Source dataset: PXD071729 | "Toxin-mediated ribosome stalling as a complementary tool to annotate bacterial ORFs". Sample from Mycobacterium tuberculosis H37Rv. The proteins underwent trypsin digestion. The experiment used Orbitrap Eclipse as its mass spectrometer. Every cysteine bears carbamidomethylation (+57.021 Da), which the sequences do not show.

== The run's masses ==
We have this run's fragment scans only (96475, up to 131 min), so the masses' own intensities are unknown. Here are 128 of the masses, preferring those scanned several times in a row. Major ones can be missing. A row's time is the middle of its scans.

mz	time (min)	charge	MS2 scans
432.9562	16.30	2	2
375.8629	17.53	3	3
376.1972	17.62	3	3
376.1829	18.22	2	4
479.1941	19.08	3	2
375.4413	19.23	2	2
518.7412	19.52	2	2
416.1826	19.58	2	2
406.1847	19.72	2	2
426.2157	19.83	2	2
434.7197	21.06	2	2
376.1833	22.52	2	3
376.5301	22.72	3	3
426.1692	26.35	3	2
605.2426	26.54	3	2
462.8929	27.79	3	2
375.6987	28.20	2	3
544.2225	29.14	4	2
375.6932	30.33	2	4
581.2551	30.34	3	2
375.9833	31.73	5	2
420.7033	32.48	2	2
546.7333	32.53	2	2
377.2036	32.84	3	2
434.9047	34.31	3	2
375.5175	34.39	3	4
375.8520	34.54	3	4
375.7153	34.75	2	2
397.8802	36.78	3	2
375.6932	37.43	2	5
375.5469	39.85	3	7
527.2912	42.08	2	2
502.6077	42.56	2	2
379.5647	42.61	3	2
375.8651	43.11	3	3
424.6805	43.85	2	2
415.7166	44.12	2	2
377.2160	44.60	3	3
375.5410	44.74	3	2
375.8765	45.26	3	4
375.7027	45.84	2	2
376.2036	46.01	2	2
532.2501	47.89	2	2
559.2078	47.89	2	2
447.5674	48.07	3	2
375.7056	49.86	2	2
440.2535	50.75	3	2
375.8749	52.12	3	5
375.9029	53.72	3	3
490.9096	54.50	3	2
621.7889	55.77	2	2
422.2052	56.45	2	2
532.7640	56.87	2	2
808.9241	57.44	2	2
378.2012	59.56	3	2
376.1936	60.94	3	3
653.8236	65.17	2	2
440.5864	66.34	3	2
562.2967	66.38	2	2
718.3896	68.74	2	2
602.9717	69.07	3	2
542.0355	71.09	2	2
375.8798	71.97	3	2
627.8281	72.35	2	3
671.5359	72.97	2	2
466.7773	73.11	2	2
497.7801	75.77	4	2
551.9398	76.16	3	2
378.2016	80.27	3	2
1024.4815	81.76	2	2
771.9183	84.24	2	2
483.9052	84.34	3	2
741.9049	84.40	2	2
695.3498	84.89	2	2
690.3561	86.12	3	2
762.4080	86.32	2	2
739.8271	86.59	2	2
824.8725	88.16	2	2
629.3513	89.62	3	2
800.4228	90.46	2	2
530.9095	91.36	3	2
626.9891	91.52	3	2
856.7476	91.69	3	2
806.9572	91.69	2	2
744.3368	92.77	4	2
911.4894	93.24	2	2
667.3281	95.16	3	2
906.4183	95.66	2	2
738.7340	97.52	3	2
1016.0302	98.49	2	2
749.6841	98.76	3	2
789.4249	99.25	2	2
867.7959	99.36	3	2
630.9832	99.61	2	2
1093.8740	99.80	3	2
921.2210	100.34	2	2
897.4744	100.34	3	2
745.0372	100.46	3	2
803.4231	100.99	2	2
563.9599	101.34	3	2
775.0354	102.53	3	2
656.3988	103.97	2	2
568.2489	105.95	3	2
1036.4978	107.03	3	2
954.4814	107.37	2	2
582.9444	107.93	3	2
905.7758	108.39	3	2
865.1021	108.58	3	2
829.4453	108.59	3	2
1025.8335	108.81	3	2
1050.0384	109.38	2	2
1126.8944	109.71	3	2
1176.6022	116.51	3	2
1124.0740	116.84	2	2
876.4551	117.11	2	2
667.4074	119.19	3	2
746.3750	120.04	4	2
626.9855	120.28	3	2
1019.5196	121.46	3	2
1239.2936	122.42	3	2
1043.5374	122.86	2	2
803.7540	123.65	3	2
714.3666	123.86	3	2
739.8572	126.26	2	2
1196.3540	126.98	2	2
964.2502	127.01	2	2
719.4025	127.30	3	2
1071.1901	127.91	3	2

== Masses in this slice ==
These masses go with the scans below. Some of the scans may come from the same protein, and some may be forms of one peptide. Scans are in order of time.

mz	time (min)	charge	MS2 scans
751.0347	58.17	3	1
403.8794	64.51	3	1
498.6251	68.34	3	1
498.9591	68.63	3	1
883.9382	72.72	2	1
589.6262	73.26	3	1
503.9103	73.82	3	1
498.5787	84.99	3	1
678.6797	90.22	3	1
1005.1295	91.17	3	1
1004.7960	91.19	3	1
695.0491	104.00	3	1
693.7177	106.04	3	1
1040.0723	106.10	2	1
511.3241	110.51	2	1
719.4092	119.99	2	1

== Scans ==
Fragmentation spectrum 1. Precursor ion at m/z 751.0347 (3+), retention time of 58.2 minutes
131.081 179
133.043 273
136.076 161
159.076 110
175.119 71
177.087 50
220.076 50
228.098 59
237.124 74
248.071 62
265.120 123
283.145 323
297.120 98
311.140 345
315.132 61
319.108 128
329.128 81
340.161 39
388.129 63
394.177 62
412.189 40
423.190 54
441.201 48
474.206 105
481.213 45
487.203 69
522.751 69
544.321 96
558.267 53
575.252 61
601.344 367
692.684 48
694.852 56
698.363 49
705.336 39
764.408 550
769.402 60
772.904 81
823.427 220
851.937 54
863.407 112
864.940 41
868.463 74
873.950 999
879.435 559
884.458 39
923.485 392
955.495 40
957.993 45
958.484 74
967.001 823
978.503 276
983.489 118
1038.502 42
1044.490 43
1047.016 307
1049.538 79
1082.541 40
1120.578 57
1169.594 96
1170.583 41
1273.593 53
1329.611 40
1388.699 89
Peak identities: 175.119 y1, 544.321 y5, 601.344 y6, 764.408 y7, 879.435 y8, 978.503 y9, 1049.538 y10, 1120.578 y11, 1388.699 y14, 694.852 y14 2+, 772.904 y15 2+, 823.427 y16 2+, 873.950 y17 2+, 923.485 y18 2+, 967.001 y19 2+, 1047.016 y20 2+, 1082.541 y21 2+, 159.076 b2, 319.108 b3, 863.407 b8, 1273.593 b13, 864.940 y17-H2O 2+, 957.993 y19-H2O 2+, 958.484 y19-NH3 2+, 1038.502 y20-NH3 2+, 388.129 b4-H2O, 487.203 b5-H2O, 131.081 a2, 220.076 int. CS-CO, 248.071 int. CS, 340.161 int. PGNA, 133.043 imm. C(cam), 136.076 imm. Y
Proposed peptide: SACSVTTRPGNAAVDYGGAQIR
Probability: 99%

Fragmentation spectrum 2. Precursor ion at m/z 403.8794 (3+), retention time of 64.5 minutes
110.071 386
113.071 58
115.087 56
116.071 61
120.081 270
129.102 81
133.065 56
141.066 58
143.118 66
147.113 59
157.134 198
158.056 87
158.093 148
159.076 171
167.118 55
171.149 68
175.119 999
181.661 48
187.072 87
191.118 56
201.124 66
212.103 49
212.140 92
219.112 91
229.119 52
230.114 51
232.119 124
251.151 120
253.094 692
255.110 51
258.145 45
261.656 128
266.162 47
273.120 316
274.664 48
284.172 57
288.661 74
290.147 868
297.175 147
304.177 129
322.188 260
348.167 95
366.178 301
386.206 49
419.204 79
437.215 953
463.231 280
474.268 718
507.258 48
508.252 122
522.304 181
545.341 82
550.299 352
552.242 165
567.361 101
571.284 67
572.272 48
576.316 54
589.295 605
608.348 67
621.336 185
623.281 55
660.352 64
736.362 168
Peak identities: 175.119 y1, 290.147 y2, 474.268 y4, 589.295 y5, 322.188 b3, 437.215 b4, 219.112 b4 2+, 550.299 b5, 621.336 b6, 736.362 b7, 158.093 y1-NH3, 273.120 y2-NH3, 386.206 y3-NH3, 571.284 y5-H2O, 572.272 y5-NH3, 167.118 b2-H2O, 304.177 b3-H2O, 419.204 b4-H2O, 157.134 a2, 522.304 a5, 159.076 int. AD-CO, 187.072 int. AD, 201.124 int. DL-CO, 229.119 int. DL, 251.151 int. LH, 253.094 int. HD, 366.178 int. LHD, 110.071 imm. H
Proposed peptide: ALHDLADAIDR
Probability: 99%

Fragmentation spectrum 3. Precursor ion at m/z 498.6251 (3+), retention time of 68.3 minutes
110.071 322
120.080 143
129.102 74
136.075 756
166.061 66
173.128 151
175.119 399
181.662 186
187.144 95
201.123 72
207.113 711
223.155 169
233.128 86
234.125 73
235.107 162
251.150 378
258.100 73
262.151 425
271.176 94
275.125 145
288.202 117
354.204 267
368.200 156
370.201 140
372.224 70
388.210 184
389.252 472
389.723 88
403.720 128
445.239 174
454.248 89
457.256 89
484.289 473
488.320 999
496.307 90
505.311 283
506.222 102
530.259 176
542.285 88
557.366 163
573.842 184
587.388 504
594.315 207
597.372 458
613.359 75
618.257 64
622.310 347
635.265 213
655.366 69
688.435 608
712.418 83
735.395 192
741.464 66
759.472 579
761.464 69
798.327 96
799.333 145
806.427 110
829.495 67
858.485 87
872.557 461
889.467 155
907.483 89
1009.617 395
Peak identities: 175.119 y1, 288.202 y2, 389.252 y3, 488.320 y4, 587.388 y5, 688.435 y6, 759.472 y7, 872.557 y8, 1009.617 y9, 505.311 y9 2+, 573.842 y10 2+, 235.107 b2, 622.310 b5, 735.395 b6, 368.200 b6 2+, 806.427 b7, 403.720 b7 2+, 907.483 b8, 454.248 b8 2+, 271.176 y2-NH3, 372.224 y3-NH3, 741.464 y7-H2O, 496.307 y9-H2O 2+, 234.125 b4-H2O 2+, 889.467 b8-H2O, 445.239 b8-H2O 2+, 207.113 a2, 594.315 a5, 173.128 int. TV-CO, 201.123 int. TV, 223.155 int. LH-CO, 251.150 int. LH, 275.125 int. HH, 388.210 int. LHH, 110.071 imm. H, 136.075 imm. Y
Proposed peptide: AYLHHLATVVTIR
Probability: 99%

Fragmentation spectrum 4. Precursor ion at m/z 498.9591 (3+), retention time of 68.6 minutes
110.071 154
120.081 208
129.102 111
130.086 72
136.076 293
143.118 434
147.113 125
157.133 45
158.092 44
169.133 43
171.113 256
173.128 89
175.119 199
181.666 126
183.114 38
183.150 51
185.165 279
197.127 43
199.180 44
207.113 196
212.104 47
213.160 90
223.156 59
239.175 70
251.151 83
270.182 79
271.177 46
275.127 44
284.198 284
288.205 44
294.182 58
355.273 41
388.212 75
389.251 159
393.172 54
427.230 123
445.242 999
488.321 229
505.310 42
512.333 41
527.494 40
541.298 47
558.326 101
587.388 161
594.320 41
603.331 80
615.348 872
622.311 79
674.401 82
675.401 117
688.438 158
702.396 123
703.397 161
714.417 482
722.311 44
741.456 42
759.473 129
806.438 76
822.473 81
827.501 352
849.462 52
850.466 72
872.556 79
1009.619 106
Peak identities: 175.119 y1, 288.205 y2, 389.251 y3, 488.321 y4, 587.388 y5, 688.438 y6, 759.473 y7, 872.556 y8, 1009.619 y9, 505.310 y9 2+, 622.311 b5, 806.438 b7, 158.092 y1-NH3, 271.177 y2-NH3, 741.456 y7-H2O, 703.397 y12-NH3 2+, 445.242 b8-H2O 2+, 207.113 a2, 594.320 a5, 388.212 int. LHH, 110.071 imm. H, 136.076 imm. Y
Proposed peptide: AYLHHLATVVTIR with an M+1 precursor
Probability: 99%

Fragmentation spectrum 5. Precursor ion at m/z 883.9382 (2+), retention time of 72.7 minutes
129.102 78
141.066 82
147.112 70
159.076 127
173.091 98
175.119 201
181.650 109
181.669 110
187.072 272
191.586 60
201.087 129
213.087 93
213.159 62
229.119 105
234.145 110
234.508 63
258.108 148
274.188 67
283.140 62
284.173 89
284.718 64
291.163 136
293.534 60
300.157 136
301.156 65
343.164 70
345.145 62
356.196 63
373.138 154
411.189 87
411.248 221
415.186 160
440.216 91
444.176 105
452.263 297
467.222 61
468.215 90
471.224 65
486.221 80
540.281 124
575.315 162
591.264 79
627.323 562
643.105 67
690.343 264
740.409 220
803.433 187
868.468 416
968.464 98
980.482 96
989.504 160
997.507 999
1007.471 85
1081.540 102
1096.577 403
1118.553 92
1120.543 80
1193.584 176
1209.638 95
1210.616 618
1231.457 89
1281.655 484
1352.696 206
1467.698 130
Peak identities: 175.119 y1, 274.188 y2, 411.248 y3, 627.323 y5, 740.409 y6, 868.468 y7, 997.507 y8, 1096.577 y9, 1210.616 y10, 1281.655 y11, 1352.696 y12, 187.072 b2, 300.157 b3, 415.186 b4, 486.221 b5, 980.482 y8-NH3, 1193.584 y10-NH3, 468.215 b5-H2O, 159.076 a2, 229.119 int. ID, 258.108 int. EQ, 343.164 int. NVE, 356.196 int. AANV, 471.224 int. NVEQ
Proposed peptide: GEIDAANVEQISEHVR
Probability: 99%
Likely interfering peptide: AEAGATM[Oxidation]EWIDGNIGSK [z=2] - 147.112 y1, 201.087 b2, 234.145 y2, 575.315 y6, 690.343 y7, 803.433 y8, 989.504 y9, 1118.553 y10

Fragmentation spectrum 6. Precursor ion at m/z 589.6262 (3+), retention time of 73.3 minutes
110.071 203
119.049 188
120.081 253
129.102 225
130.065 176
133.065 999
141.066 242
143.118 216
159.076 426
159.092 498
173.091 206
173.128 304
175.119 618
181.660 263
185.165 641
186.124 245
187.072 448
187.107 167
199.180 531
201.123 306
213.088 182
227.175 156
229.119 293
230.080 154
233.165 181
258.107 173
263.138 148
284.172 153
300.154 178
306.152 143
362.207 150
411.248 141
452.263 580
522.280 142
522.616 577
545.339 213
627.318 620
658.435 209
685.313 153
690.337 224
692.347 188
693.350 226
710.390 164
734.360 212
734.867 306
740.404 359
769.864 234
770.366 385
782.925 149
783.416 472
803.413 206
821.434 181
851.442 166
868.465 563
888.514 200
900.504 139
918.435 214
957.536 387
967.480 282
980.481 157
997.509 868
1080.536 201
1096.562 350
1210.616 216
The same neutral mass as scan 5, in a different charge state. The peaks in common include scan 5's y1, y3, y5, y6, y7, y8, y9 and y10.
Peak identities: 175.119 y1, 411.248 y3, 627.318 y5, 740.404 y6, 868.465 y7, 997.509 y8, 1096.562 y9, 1210.616 y10, 734.360 y13 2+, 187.072 b2, 300.154 b3, 770.366 b8, 522.280 y4-H2O, 851.442 y7-NH3, 980.481 y8-NH3, 159.076 a2, 258.107 int. DAA, 110.071 imm. H, 734.867 y13 2+ 13C
Proposed peptide: GEIDAANVEQISEHVR
Probability: 99%

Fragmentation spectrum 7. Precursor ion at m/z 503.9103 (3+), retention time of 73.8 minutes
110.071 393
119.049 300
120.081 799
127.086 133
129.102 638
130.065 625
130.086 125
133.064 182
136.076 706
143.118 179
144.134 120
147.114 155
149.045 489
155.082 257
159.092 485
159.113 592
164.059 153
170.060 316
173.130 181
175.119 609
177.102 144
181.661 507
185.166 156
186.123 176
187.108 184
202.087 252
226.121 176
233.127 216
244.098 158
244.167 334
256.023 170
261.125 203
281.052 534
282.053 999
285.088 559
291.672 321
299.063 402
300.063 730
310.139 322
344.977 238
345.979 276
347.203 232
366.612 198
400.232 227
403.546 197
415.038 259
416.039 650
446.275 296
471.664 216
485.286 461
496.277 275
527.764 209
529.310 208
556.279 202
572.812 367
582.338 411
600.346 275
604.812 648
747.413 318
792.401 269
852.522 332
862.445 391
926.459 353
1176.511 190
Peak identities: 175.119 y1, 347.203 y3, 446.275 y4, 527.764 y9 2+, 556.279 y10 2+, 604.812 y11 2+, 529.310 y5-CH4SO, 600.346 y6-CH4SO, 747.413 y7-CH4SO, 862.445 y8-CH4SO, 572.812 y11-CH4SO 2+, 120.081 imm. F, 159.092 imm. W
Proposed peptide: WDPGKDFAM[Oxidation]VTAR
Probability: 99%

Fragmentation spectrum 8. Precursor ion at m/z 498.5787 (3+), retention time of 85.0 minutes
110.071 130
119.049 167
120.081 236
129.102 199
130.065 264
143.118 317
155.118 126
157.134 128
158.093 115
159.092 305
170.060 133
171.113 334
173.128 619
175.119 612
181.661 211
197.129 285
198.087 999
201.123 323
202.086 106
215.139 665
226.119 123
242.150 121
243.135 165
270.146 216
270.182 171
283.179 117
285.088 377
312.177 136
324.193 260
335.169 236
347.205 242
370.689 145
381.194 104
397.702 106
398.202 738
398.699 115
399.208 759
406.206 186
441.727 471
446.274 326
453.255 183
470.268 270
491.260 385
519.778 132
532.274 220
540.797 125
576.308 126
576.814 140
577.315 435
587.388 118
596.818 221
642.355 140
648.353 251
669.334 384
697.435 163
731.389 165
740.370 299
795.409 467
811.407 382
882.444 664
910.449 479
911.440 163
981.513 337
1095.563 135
Compared with scan 7, this peptide measures about 15.99 Da lighter. Shared peaks include scan 7's y1, y3 and y4. Moved by the same mass, divided by the ion's charge: that scan's y9 2+ to 519.778, y11 2+ to 596.818.
Peak identities: 175.119 y1, 347.205 y3, 446.274 y4, 577.315 y5, 648.353 y6, 910.449 y8, 519.778 y9 2+, 1095.563 y10, 596.818 y11 2+, 158.093 y1-NH3, 283.179 int. PGK, 398.202 int. DPGK, 120.081 imm. F, 159.092 imm. W
Proposed peptide: WDPGKDFAMVTAR
Probability: 99%
Likely interfering peptide: EIVAVVAAAHELDR [z=3] - 243.135 b2, 532.274 y4, 669.334 y5, 740.370 y6, 811.407 y7, 882.444 y8, 981.513 y9

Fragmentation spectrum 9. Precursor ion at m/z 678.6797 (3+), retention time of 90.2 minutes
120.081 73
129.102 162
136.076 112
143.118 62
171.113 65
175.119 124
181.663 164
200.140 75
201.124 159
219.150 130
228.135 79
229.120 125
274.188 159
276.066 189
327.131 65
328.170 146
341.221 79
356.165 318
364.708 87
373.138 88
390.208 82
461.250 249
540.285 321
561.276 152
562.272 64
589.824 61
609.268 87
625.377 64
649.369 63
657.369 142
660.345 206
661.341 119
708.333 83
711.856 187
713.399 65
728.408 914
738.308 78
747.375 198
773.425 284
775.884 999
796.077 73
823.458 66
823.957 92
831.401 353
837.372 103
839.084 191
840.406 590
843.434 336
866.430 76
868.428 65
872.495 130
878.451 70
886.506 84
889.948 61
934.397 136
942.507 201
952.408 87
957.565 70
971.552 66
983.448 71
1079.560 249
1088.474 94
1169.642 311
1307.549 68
Peak identities: 175.119 y1, 561.276 y5, 660.345 y6, 773.425 y7, 886.506 y8, 1169.642 y10, 649.369 y11 2+, 713.399 y13 2+, 823.458 y15 2+, 276.066 b2, 136.076 imm. Y, 823.957 y15 2+ 13C
Proposed peptide: CDLGYGAKPWLIVSNNAR
Probability: 99%

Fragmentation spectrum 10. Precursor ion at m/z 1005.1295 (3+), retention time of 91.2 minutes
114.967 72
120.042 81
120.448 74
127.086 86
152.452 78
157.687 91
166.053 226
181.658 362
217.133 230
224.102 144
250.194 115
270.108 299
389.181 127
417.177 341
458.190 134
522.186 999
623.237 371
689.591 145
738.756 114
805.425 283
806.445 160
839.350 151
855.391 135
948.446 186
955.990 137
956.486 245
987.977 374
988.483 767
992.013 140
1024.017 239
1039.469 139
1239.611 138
Peak identities: 166.053 y1, 522.186 y5, 623.237 y6, 987.977 y18 2+, 270.108 b3, 417.177 b4, 458.190 y5-CH4SO, 855.391 b16-H2O 2+, 389.181 a4, 988.483 y18 2+ 13C
Proposed peptide: DGPFGDYSQAPPELRPDPTHVITPDGSM[Oxidation] with an M+1 precursor
Probability: 60%
Close rivals: another sequence or form (prob. 40%)

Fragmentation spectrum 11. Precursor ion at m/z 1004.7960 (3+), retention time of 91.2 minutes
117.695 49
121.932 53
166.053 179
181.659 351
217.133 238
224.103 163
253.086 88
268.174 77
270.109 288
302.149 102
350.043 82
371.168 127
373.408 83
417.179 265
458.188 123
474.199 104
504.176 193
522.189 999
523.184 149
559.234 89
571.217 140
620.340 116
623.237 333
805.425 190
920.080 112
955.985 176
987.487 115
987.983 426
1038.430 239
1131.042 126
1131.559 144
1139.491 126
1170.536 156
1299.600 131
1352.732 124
Peak identities: 166.053 y1, 253.086 y2, 522.189 y5, 623.237 y6, 1170.536 y11, 987.983 y18 2+, 1131.042 y21 2+, 270.109 b3, 417.179 b4, 474.199 b5, 1038.430 b10, 458.188 y5-CH4SO, 504.176 y5-H2O, 559.234 y6-CH4SO, 955.985 y18-CH4SO 2+, 571.217 b6-H2O, 302.149 int. GPF
Proposed peptide: DGPFGDYSQAPPELRPDPTHVITPDGSM[Oxidation]
Probability: 90%

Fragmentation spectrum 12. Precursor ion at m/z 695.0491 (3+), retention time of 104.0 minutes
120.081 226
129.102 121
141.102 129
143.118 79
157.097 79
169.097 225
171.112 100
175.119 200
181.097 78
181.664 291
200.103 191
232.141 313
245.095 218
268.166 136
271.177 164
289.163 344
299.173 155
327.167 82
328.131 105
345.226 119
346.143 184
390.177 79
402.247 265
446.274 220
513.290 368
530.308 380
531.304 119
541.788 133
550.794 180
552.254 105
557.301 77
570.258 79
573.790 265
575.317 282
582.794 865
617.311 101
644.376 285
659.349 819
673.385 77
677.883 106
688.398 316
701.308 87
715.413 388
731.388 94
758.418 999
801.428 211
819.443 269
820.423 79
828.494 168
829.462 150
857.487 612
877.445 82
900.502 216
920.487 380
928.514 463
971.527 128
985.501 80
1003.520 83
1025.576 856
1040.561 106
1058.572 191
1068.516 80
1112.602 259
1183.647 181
Peak identities: 175.119 y1, 232.141 y2, 289.163 y3, 402.247 y4, 530.308 y5, 659.349 y6, 758.418 y7, 857.487 y8, 928.514 y9, 1025.576 y10, 513.290 y10 2+, 1112.602 y11, 1183.647 y12, 200.103 b3, 299.173 b4, 617.311 b6, 801.428 b8, 900.502 b9, 971.527 b10, 1058.572 b11, 1040.561 b11-H2O, 271.177 a4, 129.102 int. GV-CO, 141.102 int. PA-CO, 143.118 int. VA-CO, 157.097 int. GV, 169.097 int. PA, 171.112 int. VA, 268.166 int. PAV, 327.167 int. ASPA, 390.177 int. QW[Trp->Kynurenin]A
Proposed peptide: AAGVQW[Trp->Kynurenin]ALVASPAVVEQLGGR
Probability: 85%
Close rivals: another sequence or form (prob. 15%)

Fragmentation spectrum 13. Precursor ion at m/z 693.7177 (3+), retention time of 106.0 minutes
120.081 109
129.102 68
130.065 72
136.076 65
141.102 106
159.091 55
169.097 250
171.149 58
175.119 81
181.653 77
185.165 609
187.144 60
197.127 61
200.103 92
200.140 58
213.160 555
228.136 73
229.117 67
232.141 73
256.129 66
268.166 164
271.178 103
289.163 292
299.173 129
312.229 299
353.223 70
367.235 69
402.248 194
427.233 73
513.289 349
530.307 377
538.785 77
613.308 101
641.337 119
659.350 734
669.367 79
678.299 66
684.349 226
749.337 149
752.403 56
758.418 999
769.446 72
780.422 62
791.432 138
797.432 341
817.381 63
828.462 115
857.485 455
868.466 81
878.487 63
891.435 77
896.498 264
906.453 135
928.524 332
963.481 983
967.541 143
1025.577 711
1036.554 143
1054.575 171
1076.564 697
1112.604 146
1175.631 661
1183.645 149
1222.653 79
Against scan 12, this peptide measures about 3.99 Da lighter. The peaks in common include scan 12's y6, y7, y8, y9, y10, y10 2+, y11 and y12. Shifted by that mass: scan 12's b6 to 613.308, b8 to 797.432, b9 to 896.498, b10 to 967.541, b11 to 1054.575.
Peak identities: 175.119 y1, 232.141 y2, 289.163 y3, 402.248 y4, 530.307 y5, 659.350 y6, 758.418 y7, 857.485 y8, 928.524 y9, 1025.577 y10, 513.289 y10 2+, 1112.604 y11, 1183.645 y12, 200.103 b3, 299.173 b4, 427.233 b5, 613.308 b6, 684.349 b7, 797.432 b8, 896.498 b9, 967.541 b10, 1054.575 b11, 1222.653 b13, 641.337 y6-H2O, 878.487 b9-H2O, 1036.554 b11-H2O, 271.178 a4, 141.102 int. PA-CO, 169.097 int. PA, 185.165 int. LV-CO, 200.140 int. VQ-CO, 213.160 int. LV, 228.136 int. VQ, 229.117 int. VE, 256.129 int. ASP, 268.166 int. PAV, 367.235 int. PAVV, 159.091 imm. W
Proposed peptide: AAGVQWALVASPAVVEQLGGR
Probability: 99%

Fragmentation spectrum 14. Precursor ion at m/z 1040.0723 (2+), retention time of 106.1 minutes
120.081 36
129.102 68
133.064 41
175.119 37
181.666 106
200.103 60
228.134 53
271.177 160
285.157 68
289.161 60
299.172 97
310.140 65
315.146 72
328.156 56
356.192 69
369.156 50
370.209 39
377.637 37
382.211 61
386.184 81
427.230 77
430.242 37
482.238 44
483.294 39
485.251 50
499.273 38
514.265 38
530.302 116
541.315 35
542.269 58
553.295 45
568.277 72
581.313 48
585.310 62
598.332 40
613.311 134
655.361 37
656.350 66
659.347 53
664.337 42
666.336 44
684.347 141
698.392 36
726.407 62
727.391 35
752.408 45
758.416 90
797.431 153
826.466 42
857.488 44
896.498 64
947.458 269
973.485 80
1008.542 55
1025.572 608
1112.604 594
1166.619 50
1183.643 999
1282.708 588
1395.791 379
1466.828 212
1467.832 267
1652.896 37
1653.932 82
The same neutral mass as scan 13, in a different charge state and at about the same time. The peaks in common include that scan's y3, y5, y6, y7, y8, y10, y11 and y12.
Peak identities: 175.119 y1, 289.161 y3, 530.302 y5, 659.347 y6, 758.416 y7, 857.488 y8, 1025.572 y10, 1112.604 y11, 1183.643 y12, 1282.708 y13, 1395.791 y14, 698.392 y14 2+, 1466.828 y15, 1652.896 y16, 200.103 b3, 299.172 b4, 427.230 b5, 613.311 b6, 684.347 b7, 797.431 b8, 896.498 b9, 1008.542 y10-NH3, 1166.619 y12-NH3, 666.336 b7-H2O, 271.177 a4, 585.310 a6, 656.350 a7, 228.134 int. VQ, 285.157 int. GVQ, 315.146 int. QW, 356.192 int. AGVQ, 386.184 int. QWA, 485.251 int. VQWA, 1467.832 y15 13C
Proposed peptide: AAGVQWALVASPAVVEQLGGR
Probability: 99%

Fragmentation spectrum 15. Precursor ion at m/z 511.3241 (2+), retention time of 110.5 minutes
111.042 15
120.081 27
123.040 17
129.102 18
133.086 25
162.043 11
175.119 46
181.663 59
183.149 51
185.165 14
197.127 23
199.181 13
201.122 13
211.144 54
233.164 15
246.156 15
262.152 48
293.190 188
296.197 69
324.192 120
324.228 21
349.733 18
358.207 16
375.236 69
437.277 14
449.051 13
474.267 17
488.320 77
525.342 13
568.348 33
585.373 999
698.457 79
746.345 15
Peak identities: 175.119 y1, 262.152 y2, 375.236 y3, 488.320 y4, 585.373 y5, 293.190 y5 2+, 698.457 y6, 349.733 y6 2+, 324.192 b3, 437.277 b4, 358.207 y3-NH3, 568.348 y5-NH3, 197.127 a2, 296.197 a3, 183.149 int. LP-CO, 201.122 int. IS, 211.144 int. LP, 324.228 int. LPL
Proposed peptide: [Gln->pyro-Glu]-QLVLPLISR
Probability: 99%

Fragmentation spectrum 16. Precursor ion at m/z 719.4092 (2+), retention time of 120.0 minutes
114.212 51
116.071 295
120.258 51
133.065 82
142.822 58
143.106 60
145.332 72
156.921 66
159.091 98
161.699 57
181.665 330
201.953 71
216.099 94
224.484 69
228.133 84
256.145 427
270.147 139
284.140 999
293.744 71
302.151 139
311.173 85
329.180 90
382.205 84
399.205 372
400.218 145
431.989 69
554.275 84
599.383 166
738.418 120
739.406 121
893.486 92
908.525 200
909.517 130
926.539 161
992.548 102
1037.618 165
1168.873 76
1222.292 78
Peak identities: 116.071 y1, 302.151 y2, 399.205 y3, 228.133 b2, 329.180 b3, 400.218 b4, 926.539 b10, 284.140 y2-H2O, 311.173 b3-H2O, 382.205 b4-H2O, 738.418 b8-H2O, 739.406 b8-NH3, 908.525 b10-H2O, 909.517 b10-NH3, 159.091 imm. W
Proposed peptide: INTALATALGLPWP
Probability: 99%

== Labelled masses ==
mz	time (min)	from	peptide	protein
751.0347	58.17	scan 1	SACSVTTRPGNAAVDYGGAQIR	OprA
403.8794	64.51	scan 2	ALHDLADAIDR	OprA
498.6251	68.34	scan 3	AYLHHLATVVTIR	OprA
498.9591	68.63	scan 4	AYLHHLATVVTIR with an M+1 precursor	OprA
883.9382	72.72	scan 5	GEIDAANVEQISEHVR	OprA
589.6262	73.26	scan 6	GEIDAANVEQISEHVR	OprA
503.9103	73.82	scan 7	WDPGKDFAM[Oxidation]VTAR	echA2
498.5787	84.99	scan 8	WDPGKDFAMVTAR	echA2
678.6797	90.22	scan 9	CDLGYGAKPWLIVSNNAR	mazF4
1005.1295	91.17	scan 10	DGPFGDYSQAPPELRPDPTHVITPDGSM[Oxidation] with an M+1 precursor (uncertain)	echA2, if the peptide is right
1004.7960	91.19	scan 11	DGPFGDYSQAPPELRPDPTHVITPDGSM[Oxidation]	echA2
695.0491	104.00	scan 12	AAGVQW[Trp->Kynurenin]ALVASPAVVEQLGGR	OprA
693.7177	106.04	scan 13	AAGVQWALVASPAVVEQLGGR	OprA
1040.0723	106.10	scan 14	AAGVQWALVASPAVVEQLGGR	OprA
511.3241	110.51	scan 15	[Gln->pyro-Glu]-QLVLPLISR	OprA
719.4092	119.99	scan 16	INTALATALGLPWP	mazF4

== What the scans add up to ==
- Scans 1, 2, 3, 4, 5, 6, 12, 13, 14 and 15: 6 peptides of Osmosensory protein A (OprA, O33361). These scans cover residues 10-60, 96-116, 135-145 and 148-156 of its 158 residues.
- Scans 7, 8 and 11: 2 peptides of Enoyl-CoA hydratase EchA2 (Enoyl hydrase) (Unsaturated acyl-CoA hydratase) (Crotonase) (echA2, O07179). These scans cover residues 87-99 and 277-304 of its 304 residues. Scan 10 may belong here too.
- Scans 9 and 16: 2 peptides of Endoribonuclease MazF4 (mazF4, P9WII5). These scans cover residues 12-29 and 92-105 of its 105 residues.